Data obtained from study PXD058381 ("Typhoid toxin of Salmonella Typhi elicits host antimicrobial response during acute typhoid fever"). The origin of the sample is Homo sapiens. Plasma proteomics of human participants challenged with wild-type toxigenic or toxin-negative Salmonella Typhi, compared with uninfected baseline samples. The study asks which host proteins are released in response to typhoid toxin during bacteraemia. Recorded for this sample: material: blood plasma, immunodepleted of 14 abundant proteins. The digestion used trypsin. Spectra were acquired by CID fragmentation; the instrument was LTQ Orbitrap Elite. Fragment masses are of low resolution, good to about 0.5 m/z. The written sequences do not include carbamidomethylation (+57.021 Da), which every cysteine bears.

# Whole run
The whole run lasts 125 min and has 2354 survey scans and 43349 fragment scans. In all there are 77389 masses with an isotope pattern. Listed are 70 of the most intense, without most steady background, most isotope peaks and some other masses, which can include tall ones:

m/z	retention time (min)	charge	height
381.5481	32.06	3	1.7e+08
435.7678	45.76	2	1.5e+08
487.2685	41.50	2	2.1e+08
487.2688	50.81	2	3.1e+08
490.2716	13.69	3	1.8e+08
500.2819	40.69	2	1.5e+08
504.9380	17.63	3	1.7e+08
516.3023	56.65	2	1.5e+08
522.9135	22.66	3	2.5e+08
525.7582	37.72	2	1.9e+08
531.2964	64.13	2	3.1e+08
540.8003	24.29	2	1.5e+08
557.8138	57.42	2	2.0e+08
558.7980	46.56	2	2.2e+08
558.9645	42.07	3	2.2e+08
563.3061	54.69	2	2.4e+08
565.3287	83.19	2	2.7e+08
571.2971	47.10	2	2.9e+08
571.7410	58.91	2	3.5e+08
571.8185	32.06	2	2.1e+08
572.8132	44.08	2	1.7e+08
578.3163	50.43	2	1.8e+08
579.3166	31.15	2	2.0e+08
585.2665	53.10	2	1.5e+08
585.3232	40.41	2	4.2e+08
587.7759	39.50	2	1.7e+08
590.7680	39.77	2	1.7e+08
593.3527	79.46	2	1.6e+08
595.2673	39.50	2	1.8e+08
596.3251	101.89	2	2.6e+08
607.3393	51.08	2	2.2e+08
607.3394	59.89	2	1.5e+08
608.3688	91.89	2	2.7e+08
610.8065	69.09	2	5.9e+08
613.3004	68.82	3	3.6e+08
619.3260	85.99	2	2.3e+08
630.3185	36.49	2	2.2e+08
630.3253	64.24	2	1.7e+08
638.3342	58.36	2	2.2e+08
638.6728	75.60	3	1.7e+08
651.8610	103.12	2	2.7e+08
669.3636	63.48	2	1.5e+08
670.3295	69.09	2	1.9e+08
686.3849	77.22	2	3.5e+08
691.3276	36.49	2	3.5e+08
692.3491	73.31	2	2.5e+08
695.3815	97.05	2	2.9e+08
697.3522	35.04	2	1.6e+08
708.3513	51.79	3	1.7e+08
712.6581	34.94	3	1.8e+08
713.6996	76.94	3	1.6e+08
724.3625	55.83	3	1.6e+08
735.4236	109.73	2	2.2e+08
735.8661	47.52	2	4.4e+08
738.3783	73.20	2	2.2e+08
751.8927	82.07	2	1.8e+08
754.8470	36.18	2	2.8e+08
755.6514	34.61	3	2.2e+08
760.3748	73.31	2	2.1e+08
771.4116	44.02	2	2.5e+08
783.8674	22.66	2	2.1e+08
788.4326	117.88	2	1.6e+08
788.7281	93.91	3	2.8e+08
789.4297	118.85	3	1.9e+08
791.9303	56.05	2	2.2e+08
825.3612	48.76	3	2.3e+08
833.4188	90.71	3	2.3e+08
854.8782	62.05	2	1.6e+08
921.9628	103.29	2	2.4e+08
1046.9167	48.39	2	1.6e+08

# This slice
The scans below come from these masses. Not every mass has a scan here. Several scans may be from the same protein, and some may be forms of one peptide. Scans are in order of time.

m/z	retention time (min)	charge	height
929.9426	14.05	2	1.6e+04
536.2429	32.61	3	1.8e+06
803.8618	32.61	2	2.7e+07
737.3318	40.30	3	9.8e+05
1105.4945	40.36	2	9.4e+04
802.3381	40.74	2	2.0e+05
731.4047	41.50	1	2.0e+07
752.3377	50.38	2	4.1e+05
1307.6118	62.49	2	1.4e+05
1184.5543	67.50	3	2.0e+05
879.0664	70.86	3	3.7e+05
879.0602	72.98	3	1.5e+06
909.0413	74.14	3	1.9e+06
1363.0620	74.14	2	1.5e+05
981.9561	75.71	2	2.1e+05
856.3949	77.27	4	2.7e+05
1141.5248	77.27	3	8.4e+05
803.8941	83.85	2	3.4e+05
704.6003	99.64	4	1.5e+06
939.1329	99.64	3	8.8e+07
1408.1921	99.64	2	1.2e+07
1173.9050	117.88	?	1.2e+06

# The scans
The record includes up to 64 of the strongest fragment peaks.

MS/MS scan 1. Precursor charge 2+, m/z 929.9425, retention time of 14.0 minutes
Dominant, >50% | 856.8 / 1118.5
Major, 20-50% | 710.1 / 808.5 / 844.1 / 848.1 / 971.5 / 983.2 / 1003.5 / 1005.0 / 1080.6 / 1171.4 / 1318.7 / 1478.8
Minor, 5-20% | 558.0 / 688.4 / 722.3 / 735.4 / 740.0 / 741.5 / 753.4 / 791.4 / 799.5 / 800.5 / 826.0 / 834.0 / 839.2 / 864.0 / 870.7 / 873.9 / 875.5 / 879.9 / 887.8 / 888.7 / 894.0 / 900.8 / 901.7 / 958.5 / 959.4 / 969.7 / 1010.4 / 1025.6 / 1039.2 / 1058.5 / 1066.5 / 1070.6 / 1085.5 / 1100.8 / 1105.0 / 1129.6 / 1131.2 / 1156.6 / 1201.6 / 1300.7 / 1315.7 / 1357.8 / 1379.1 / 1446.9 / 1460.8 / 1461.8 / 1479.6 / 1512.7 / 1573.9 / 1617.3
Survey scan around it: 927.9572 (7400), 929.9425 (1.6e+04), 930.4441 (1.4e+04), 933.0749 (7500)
Candidates, best first:
#1 TAAHCFTVDDKEHSIK [0.99]
Source protein: Complement factor B (CFB, P00751)
Fragment annotation: 741.5 (y6+), 971.5 (y8+), 1070.6 (y9+), 1318.7 (y11+), 1478.8 (y12+), 740.0 (y12++), 808.5 (y13++), 844.1 (y14++), 688.4 (b6+), 1003.5 (b9+), 1118.5 (b10+), 1512.7 (b13+), 1300.7 (y11-H2O+), 848.1 (b15-H2O++), 856.8 (y7+ or b15++), 1479.6 (y12+ isotope)

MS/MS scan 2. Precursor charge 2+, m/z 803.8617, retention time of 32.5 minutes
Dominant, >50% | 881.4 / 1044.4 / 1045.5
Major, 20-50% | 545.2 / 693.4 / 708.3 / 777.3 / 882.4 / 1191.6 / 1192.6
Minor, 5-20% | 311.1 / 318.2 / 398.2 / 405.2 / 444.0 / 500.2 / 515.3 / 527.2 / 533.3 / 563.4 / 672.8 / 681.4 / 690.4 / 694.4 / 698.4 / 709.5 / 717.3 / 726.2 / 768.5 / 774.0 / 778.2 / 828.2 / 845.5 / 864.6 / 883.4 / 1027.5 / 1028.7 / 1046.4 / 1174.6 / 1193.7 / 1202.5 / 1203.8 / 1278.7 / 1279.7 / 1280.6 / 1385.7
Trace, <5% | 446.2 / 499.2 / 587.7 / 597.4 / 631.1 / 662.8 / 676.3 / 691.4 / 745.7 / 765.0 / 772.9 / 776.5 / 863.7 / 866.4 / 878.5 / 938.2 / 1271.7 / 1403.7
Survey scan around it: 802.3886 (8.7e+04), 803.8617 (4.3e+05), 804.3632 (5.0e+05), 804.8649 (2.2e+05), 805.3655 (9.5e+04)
Candidates, best first:
#1 VGATSFYSTCQSNGK [0.99]
Source protein: Complement C1s subcomponent (C1S, P09871)
Fragment annotation: 318.2 (y3+), 405.2 (y4+), 533.3 (y5+), 693.4 (y6+), 881.4 (y8+), 1044.4 (y9+), 1191.6 (y10+), 1278.7 (y11+), 690.4 (y12++), 563.4 (b6+), 1202.5 (b11+), 1403.7 (b13+), 515.3 (y5-H2O+), 676.3 (y6-NH3+), 777.3 (y7-NH3+), 1027.5 (y9-NH3+), 311.1 (b4-H2O+), 398.2 (b5-H2O+), 545.2 (b6-H2O+), 708.3 (b7-H2O+), 1271.7 (b12-H2O+), 1385.7 (b13-H2O+), 698.4 (a7+), 726.2 (b7+ or y13++), 694.4 (y6+ isotope), 778.2 (y7-NH3+ isotope), 882.4 (y8+ isotope), 1045.5 (y9+ isotope), 1192.6 (y10+ isotope), 1279.7 (y11+ isotope)

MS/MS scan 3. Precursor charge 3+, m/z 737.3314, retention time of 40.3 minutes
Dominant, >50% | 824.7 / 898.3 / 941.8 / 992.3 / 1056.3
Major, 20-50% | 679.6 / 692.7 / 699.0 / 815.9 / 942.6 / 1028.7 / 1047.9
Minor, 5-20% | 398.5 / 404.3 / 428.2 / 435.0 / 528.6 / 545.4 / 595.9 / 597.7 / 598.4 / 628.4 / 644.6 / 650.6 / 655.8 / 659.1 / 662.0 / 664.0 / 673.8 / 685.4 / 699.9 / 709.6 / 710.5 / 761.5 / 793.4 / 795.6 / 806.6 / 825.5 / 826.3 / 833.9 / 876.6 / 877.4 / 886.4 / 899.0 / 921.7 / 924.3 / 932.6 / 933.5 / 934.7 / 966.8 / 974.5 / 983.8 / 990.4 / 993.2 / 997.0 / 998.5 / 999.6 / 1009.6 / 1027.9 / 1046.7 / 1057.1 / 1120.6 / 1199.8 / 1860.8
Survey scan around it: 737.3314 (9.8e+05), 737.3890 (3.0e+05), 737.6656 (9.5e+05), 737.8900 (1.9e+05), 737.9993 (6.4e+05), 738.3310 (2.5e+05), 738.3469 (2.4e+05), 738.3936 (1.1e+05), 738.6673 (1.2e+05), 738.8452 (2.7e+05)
Candidates, best first:
#1 VGATSFYSTCQSN(+0.98)GKWSNSK [0.90]
Source protein: Complement C1s subcomponent (C1S, P09871)
Fragment annotation: 435.0 (y4+), 806.6 (y7+), 699.0 (y12++), 824.7 (y14++), 898.3 (y15++), 941.8 (y16++), 992.3 (y17++), 662.0 (y17+++), 1027.9 (y18++), 685.4 (y18+++), 1056.3 (y19++), 990.4 (y9-H2O+), 545.4 (b6-H2O+), 886.4 (a9+)

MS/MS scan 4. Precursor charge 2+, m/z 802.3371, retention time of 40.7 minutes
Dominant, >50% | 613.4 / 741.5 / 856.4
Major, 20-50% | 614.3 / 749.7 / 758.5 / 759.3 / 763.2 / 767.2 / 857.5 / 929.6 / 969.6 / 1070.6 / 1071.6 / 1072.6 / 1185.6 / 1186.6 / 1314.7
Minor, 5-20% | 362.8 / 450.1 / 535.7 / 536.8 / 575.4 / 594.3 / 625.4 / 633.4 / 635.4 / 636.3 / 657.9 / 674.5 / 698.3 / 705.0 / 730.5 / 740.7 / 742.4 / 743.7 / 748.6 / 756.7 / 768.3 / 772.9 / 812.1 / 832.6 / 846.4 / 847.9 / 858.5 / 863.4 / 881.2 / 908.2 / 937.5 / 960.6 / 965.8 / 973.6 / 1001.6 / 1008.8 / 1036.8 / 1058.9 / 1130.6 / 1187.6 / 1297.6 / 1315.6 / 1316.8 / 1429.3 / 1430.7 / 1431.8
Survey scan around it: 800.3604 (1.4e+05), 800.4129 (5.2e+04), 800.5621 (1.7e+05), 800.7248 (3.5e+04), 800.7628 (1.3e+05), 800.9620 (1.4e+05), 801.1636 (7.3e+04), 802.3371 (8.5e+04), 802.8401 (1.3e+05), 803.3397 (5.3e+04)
Candidates, best first:
#1 AW(+31.99)EDTLDKYCDR [0.90]
Source protein: Extracellular matrix protein 1 (ECM1, Q16610)
Fragment annotation: 613.4 (y4+), 741.5 (y5+), 856.4 (y6+), 969.6 (y7+), 1070.6 (y8+), 1185.6 (y9+), 1314.7 (y10+), 767.2 (y11++), 635.4 (b5+), 748.6 (b6+), 863.4 (b7+), 973.6 (b8-H2O+), 1297.6 (b10-NH3+), 657.9 (y10++ or b10++), 614.3 (y4+ isotope), 742.4 (y5+ isotope), 857.5 (y6+ isotope), 1186.6 (y9+ isotope), 1315.6 (y10+ isotope)

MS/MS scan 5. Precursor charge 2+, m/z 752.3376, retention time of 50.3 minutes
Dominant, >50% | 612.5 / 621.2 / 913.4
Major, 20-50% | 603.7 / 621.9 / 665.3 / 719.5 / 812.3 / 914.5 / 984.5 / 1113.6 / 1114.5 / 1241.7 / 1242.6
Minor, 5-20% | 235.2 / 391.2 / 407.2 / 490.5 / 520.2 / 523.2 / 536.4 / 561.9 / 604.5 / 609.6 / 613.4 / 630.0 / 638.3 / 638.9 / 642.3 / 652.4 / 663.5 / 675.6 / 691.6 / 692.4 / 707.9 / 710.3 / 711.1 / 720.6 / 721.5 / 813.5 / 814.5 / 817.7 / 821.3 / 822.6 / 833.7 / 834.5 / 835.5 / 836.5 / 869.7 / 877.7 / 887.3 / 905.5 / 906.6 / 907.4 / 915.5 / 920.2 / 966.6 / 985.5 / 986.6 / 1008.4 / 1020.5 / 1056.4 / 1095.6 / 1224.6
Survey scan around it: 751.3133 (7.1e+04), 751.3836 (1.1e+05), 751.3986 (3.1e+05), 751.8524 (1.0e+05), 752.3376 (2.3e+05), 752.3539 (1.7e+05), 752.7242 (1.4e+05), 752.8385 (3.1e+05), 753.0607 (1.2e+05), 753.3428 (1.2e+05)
Candidates, best first:
#1 YVQEATFEEMEK [0.99]
Source protein: Afamin (AFM, P43652)
Fragment annotation: 407.2 (y3+), 536.4 (y4+), 665.3 (y5+), 812.3 (y6+), 913.4 (y7+), 984.5 (y8+), 1113.6 (y9+), 1241.7 (y10+), 621.2 (y10++), 391.2 (b3+), 520.2 (b4+), 692.4 (b6+), 1224.6 (y10-NH3+), 612.5 (y10-H2O++), 235.2 (a2+), 813.5 (y6+ isotope), 985.5 (y8+ isotope), 1114.5 (y9+ isotope), 1242.6 (y10+ isotope)

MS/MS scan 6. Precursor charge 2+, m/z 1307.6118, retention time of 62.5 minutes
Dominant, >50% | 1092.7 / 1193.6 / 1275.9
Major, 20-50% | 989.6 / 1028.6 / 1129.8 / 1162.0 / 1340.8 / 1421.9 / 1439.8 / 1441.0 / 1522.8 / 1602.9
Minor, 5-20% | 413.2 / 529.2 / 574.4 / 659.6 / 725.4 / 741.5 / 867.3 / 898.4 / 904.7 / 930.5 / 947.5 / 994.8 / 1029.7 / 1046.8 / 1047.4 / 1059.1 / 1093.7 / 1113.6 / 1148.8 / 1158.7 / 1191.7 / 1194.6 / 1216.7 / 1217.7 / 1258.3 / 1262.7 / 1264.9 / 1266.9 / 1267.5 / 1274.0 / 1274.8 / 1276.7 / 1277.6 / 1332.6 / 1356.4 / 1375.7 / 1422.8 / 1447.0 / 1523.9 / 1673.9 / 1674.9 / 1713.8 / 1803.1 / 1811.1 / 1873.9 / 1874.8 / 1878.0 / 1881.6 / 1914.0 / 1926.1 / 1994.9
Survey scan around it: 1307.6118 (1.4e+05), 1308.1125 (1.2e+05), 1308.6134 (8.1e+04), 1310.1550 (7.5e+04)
Candidates, best first:
#1 VEKPTADAEAYVFTPNM(+15.99)ICAGGEK [0.99]
Source protein: Complement C1s subcomponent (C1S, P09871)
Fragment annotation: 1092.7 (y10+), 1193.6 (y11+), 1340.8 (y12+), 1439.8 (y13+), 1602.9 (y14+), 1673.9 (y15+), 1803.1 (y16+), 1873.9 (y17+), 1129.8 (y21++), 1258.3 (y23++), 741.5 (b7+), 1421.9 (b13+), 1522.8 (b14+), 1158.7 (b11-NH3+), 1093.7 (y10+ isotope), 1194.6 (y11+ isotope), 1422.8 (b13+ isotope), 1523.9 (b14+ isotope), 1674.9 (y15+ isotope), 1874.8 (y17+ isotope)

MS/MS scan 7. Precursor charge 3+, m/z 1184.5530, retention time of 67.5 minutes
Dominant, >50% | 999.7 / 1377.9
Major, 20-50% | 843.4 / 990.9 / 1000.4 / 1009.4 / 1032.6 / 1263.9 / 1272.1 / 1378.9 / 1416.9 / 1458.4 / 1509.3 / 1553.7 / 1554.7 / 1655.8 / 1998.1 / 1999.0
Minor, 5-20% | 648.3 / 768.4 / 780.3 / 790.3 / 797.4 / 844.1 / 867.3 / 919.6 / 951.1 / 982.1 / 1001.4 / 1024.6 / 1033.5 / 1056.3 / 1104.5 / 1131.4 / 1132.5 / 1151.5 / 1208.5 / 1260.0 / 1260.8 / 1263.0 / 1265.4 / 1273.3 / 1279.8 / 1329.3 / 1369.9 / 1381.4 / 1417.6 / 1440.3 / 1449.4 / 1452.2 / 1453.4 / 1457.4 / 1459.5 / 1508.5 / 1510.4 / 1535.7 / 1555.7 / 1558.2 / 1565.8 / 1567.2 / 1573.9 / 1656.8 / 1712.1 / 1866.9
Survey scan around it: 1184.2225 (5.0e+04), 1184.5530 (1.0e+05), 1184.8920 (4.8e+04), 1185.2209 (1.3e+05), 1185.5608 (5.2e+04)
Candidates, best first:
#1 KIYMTCPDCPSSIPTDSSN(+0.98)HQVLEAATESLAK [0.70]
#2 KIYMTCPDCPSSIPTDSSNHQ(+0.98)VLEAATESLAK [0.10]
#3 other [0.20]
Positional isomers that this scan does not fully resolve.
Source protein: Fetuin-B (FETUB, Q9UGM5)
Fragment annotation (best match): 648.3 (y6+), 919.6 (y9+), 1032.6 (y10+), 843.4 (y16++), 999.7 (y19++), 1272.1 (y24++), 1377.9 (y26++), 1458.4 (y27++), 1655.8 (y30++), 797.4 (b6+), 1009.4 (b8+), 1553.7 (b13+), 1866.9 (b16+), 1260.8 (b22++), 1417.6 (b25++), 780.3 (b6-NH3+), 1151.5 (b9-H2O+), 1535.7 (b13-H2O+), 1033.5 (y10+ isotope), 1554.7 (b13+ isotope)

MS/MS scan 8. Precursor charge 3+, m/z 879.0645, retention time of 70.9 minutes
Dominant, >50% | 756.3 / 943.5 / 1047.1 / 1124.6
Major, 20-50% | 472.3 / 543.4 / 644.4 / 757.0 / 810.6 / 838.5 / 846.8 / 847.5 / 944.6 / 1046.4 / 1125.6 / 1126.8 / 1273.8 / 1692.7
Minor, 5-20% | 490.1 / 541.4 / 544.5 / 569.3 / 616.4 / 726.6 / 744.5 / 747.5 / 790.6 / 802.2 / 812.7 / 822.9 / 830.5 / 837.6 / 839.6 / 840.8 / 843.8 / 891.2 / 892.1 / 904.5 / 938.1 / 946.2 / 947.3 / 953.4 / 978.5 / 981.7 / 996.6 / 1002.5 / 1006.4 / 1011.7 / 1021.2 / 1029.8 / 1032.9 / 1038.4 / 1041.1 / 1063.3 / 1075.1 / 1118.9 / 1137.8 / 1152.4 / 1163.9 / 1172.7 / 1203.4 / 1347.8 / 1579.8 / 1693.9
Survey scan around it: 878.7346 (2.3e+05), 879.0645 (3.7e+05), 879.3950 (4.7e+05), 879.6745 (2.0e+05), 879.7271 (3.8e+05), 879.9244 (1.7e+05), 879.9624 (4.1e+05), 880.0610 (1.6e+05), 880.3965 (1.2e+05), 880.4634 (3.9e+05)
Candidates, best first:
#1 WSGQTAICDN(-17.03)GAGYCSNPGIPIGTR [0.30]
#2 other [0.70]
Source protein: Complement factor B (CFB, P00751), if the peptide is right
Fragment annotation: 543.4 (y5+), 810.6 (y8+), 1011.7 (y10+), 946.2 (y18++), 744.5 (b7+), 812.7 (b15++), 1047.1 (b20++), 1152.4 (b22++), 847.5 (b16-H2O++), 904.5 (b8+ or b17-H2O++), 1038.4 (y20++ or b20-H2O++), 544.5 (y5+ isotope)

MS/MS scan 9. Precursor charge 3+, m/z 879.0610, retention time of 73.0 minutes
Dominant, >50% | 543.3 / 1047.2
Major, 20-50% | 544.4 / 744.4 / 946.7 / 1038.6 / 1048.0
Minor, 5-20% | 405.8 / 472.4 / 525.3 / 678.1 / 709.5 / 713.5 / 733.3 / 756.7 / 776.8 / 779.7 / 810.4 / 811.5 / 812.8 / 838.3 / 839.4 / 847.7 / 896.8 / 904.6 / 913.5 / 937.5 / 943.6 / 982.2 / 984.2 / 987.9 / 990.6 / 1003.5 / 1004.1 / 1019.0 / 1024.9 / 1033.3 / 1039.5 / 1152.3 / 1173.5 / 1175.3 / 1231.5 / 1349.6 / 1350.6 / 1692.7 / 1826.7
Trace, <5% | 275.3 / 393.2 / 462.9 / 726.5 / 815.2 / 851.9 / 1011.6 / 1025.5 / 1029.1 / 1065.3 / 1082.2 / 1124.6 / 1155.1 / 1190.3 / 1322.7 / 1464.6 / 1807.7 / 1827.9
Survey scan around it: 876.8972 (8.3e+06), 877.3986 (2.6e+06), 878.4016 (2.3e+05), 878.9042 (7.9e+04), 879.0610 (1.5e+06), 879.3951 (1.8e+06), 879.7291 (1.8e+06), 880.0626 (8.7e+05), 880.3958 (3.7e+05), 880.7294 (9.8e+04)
Candidates, best first:
#1 WSGQTAICDN(-17.03)GAGYCSNPGIPIGTR [0.35]
#2 other [0.65]
Source protein: Complement factor B (CFB, P00751), if the peptide is right
Fragment annotation: 543.3 (y5+), 713.5 (y7+), 810.4 (y8+), 405.8 (y8++), 462.9 (y9++), 1011.6 (y10+), 946.7 (y18++), 1038.6 (y20++), 744.4 (b7+), 1173.5 (b11+), 1464.6 (b14+), 733.3 (b14++), 812.8 (b15++), 913.5 (b17++), 990.6 (b19++), 1047.2 (b20++), 525.3 (y5-H2O+), 937.5 (y18-H2O++), 726.5 (b7-H2O+), 847.7 (b16-H2O++), 1807.7 (b17-H2O+), 544.4 (y5+ isotope), 811.5 (y8+ isotope)

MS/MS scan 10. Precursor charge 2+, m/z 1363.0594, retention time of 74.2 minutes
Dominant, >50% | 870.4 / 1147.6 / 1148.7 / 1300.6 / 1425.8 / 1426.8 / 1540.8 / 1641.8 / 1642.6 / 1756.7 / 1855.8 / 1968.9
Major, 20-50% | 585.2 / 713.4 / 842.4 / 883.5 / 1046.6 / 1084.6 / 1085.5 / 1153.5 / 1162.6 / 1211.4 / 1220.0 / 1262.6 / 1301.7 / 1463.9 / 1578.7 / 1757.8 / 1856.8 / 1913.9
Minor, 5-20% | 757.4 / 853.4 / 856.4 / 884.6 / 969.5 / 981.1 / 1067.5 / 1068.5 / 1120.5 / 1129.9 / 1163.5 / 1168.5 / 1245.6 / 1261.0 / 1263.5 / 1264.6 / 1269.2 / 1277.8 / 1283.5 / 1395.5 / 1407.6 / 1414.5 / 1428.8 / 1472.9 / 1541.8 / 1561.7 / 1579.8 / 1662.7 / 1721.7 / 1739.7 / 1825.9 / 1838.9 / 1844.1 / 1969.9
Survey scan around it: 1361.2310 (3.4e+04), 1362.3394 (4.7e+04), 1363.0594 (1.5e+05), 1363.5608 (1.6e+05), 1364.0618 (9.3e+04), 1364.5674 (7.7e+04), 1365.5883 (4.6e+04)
Candidates, best first:
#1 GNDDHW(+31.99)IVDTDYDTYAVQYSCR [0.85]
#2 other [0.15]
Source protein: Retinol-binding protein 4 (RBP4, P02753)
Fragment annotation: 585.2 (y4+), 713.4 (y5+), 883.5 (y7+), 1046.6 (y8+), 1147.6 (y9+), 1262.6 (y10+), 1425.8 (y11+), 1540.8 (y12+), 1641.8 (y13+), 1756.7 (y14+), 1855.8 (y15+), 1968.9 (y16+), 1162.6 (y18++), 1220.0 (y19++), 1277.8 (y20++), 757.4 (b6+), 870.4 (b7+), 969.5 (b8+), 1084.6 (b9+), 1300.6 (b11+), 1578.7 (b13+), 1913.9 (b16+), 1245.6 (y10-NH3+), 1739.7 (y14-NH3+), 1838.9 (y15-NH3+), 1153.5 (y18-H2O++), 853.4 (b7-NH3+), 1067.5 (b9-NH3+), 1168.5 (b10-NH3+), 1283.5 (b11-NH3+), 1561.7 (b13-NH3+), 1662.7 (b14-NH3+), 842.4 (a7+), 884.6 (y7+ isotope), 1263.5 (y10+ isotope), 1301.7 (b11+ isotope), 1426.8 (y11+ isotope), 1541.8 (y12+ isotope), 1579.8 (b13+ isotope), 1642.6 (y13+ isotope), 1757.8 (y14+ isotope), 1856.8 (y15+ isotope), 1969.9 (y16+ isotope)

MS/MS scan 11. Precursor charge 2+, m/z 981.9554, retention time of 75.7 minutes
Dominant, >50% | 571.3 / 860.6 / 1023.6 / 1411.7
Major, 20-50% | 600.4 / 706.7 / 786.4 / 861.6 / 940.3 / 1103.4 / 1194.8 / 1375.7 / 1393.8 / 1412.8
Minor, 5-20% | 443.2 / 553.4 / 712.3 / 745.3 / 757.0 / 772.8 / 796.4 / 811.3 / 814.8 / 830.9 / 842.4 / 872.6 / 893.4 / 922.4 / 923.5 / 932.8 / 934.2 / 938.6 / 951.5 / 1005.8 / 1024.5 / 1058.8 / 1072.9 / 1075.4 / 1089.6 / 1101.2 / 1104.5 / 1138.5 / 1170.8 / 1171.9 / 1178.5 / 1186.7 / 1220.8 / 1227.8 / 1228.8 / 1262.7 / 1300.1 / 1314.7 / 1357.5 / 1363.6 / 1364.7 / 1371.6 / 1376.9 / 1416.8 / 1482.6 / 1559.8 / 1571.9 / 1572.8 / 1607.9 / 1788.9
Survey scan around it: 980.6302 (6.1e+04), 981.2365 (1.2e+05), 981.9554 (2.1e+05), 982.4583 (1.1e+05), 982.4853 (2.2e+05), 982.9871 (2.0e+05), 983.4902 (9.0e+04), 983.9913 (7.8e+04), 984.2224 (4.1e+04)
Candidates, best first:
#1 EYVCPSGFYPYPVQTR [0.99]
Source protein: Complement factor B (CFB, P00751)
Fragment annotation: 600.4 (y5+), 860.6 (y7+), 1023.6 (y8+), 1170.8 (y9+), 1227.8 (y10+), 1314.7 (y11+), 1411.7 (y12+), 706.7 (y12++), 1571.9 (y13+), 786.4 (y13++), 940.3 (b8+), 1103.4 (b9+), 1363.6 (b11+), 1559.8 (b13+), 1788.9 (b15+), 1393.8 (y12-H2O+), 922.4 (b8-H2O+), 861.6 (y7+ isotope), 1024.5 (y8+ isotope), 1104.5 (b9+ isotope), 1171.9 (y9+ isotope), 1364.7 (b11+ isotope), 1412.8 (y12+ isotope), 1572.8 (y13+ isotope)

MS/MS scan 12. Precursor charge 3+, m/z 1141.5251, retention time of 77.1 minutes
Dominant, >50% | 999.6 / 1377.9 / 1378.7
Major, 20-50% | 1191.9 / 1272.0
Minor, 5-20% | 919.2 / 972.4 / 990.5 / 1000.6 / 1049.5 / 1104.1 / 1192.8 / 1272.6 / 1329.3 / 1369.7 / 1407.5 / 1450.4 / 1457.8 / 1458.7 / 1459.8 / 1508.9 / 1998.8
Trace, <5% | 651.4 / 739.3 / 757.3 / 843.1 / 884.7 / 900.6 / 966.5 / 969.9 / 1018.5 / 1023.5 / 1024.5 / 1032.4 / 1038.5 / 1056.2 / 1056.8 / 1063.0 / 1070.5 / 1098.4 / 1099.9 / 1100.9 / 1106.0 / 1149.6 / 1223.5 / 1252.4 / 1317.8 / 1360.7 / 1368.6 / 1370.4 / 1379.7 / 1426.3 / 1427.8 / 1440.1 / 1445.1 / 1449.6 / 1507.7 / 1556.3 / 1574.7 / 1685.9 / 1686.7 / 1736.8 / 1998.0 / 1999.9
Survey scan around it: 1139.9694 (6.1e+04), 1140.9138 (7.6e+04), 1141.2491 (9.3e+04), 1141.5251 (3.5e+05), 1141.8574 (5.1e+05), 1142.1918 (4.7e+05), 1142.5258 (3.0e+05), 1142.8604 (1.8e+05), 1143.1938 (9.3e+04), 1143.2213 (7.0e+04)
Candidates, best first:
#1 IYMTCPDCPSSIPTDSSNHQVLEAATESLAK [0.90]
Source protein: Fetuin-B (FETUB, Q9UGM5)
Fragment annotation: 843.1 (y16++), 900.6 (y17++), 1998.0 (y19+), 999.6 (y19++), 1056.2 (y20++), 1191.9 (y23++), 1272.0 (y24++), 1329.3 (y25++), 1377.9 (y26++), 1457.8 (y27++), 990.5 (y19-H2O++), 1023.5 (b8-H2O+), 1407.5 (b12-H2O+), 1024.5 (b8-H2O+ isotope)

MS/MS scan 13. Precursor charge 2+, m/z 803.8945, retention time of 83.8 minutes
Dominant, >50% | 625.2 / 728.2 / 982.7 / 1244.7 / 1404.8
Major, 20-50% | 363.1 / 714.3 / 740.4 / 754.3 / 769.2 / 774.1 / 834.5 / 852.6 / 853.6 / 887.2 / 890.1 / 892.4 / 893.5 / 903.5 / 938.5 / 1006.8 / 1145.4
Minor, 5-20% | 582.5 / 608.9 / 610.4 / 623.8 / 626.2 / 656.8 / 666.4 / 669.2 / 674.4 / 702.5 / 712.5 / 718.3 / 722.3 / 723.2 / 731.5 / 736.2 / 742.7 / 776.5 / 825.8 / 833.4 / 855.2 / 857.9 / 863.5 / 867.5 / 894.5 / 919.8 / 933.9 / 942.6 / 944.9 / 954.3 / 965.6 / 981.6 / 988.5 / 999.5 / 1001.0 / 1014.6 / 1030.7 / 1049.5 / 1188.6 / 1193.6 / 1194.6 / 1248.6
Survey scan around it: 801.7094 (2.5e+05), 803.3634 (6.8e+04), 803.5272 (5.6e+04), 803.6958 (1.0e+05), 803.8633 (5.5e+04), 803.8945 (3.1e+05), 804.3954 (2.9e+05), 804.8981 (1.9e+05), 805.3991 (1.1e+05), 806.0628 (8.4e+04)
Candidates, best first:
#1 LLQEGQALEYVCPS [0.99]
Source protein: Complement factor B (CFB, P00751)
Fragment annotation: 363.1 (y3+), 625.2 (y5+), 754.3 (y6+), 867.5 (y7+), 938.5 (y8+), 669.2 (b6+), 740.4 (b7+), 853.6 (b8+), 982.7 (b9+), 1244.7 (b11+), 1404.8 (b12+), 1049.5 (y9-NH3+), 965.6 (b9-NH3+), 712.5 (a7+), 626.2 (y5+ isotope)

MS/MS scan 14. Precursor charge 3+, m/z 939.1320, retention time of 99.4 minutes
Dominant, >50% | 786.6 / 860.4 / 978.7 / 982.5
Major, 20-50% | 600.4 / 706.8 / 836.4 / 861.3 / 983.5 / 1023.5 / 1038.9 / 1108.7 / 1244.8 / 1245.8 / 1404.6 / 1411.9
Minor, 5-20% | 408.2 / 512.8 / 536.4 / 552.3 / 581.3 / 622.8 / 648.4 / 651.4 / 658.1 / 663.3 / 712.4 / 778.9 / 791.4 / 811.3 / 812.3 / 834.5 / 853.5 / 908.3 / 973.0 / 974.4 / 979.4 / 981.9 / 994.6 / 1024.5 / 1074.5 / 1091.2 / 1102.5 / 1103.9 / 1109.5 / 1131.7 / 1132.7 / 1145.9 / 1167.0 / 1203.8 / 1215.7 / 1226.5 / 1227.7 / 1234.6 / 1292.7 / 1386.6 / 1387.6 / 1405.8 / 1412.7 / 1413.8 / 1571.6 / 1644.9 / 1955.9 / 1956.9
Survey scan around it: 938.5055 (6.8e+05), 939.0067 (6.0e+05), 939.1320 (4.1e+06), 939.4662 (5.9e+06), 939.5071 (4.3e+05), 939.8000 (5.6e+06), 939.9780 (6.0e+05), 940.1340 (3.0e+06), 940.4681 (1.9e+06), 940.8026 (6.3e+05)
Compared with scan 11, this peptide measures about 852.48 Da heavier. Shared peaks include that scan's y5+, y7+, y8+, y12++ and y13++. Moved by the same mass: that scan's b9+ to 1955.9 (b17+ here).
Candidates, best first:
#1 LLQEGQALEYVCPSGFYPYPVQTR [0.99]
Source protein: Complement factor B (CFB, P00751)
Fragment annotation: 600.4 (y5+), 860.4 (y7+), 1023.5 (y8+), 658.1 (y11++), 706.8 (y12++), 786.6 (y13++), 981.9 (y16++), 1038.9 (y17++), 1167.0 (y20++), 853.5 (b8+), 982.5 (b9+), 1244.8 (b11+), 622.8 (b11++), 1404.6 (b12+), 1955.9 (b17+), 978.7 (b17++), 1108.7 (b19++), 973.0 (y16-H2O++), 651.4 (b6-H2O+), 712.4 (a7+), 1227.7 (y10+ or b11-NH3+), 861.3 (y7+ isotope), 983.5 (b9+ isotope), 1024.5 (y8+ isotope), 1245.8 (b11+ isotope), 1405.8 (b12+ isotope), 1956.9 (b17+ isotope)

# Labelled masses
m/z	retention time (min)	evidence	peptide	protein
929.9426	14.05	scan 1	TAAHCFTVDDKEHSIK	CFB
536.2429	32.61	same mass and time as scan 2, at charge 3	VGATSFYSTCQSNGK	C1S
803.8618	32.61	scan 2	VGATSFYSTCQSNGK	C1S
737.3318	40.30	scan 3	VGATSFYSTCQSN(+0.98)GKWSNSK	C1S
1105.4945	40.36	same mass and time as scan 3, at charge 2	VGATSFYSTCQSN(+0.98)GKWSNSK	C1S
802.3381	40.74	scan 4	AW(+31.99)EDTLDKYCDR	ECM1
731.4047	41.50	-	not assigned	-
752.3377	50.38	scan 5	YVQEATFEEMEK	AFM
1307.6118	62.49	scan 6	VEKPTADAEAYVFTPNM(+15.99)ICAGGEK	C1S
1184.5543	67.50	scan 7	KIYMTCPDCPSSIPTDSSN(+0.98)HQVLEAATESLAK (site uncertain)	FETUB
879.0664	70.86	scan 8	WSGQTAICDN(-17.03)GAGYCSNPGIPIGTR (only a guess)	CFB, if the peptide is right
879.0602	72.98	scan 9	WSGQTAICDN(-17.03)GAGYCSNPGIPIGTR (only a guess)	CFB, if the peptide is right
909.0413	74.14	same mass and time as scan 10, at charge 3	GNDDHW(+31.99)IVDTDYDTYAVQYSCR	RBP4
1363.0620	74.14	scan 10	GNDDHW(+31.99)IVDTDYDTYAVQYSCR	RBP4
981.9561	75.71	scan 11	EYVCPSGFYPYPVQTR	CFB
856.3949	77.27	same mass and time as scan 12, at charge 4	IYMTCPDCPSSIPTDSSNHQVLEAATESLAK	FETUB
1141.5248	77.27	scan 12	IYMTCPDCPSSIPTDSSNHQVLEAATESLAK	FETUB
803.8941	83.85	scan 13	LLQEGQALEYVCPS	CFB
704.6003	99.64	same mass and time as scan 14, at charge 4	LLQEGQALEYVCPSGFYPYPVQTR	CFB
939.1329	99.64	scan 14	LLQEGQALEYVCPSGFYPYPVQTR	CFB
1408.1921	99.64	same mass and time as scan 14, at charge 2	LLQEGQALEYVCPSGFYPYPVQTR	CFB
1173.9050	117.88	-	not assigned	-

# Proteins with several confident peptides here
- Scans 1, 11, 13 and 14: 4 peptides of Complement factor B (CFB, P00751). These scans cover residues 51-74 and 523-538 of its 764 residues. Scans 8 and 9 may belong here too.
- Scans 2, 3 and 6: 3 peptides of Complement C1s subcomponent (C1S, P09871). These scans cover residues 332-351 and 600-623 of its 688 residues.
- Scans 7 and 12: 2 peptides of Fetuin-B (FETUB, Q9UGM5). These scans cover residues 146-177 of its 382 residues.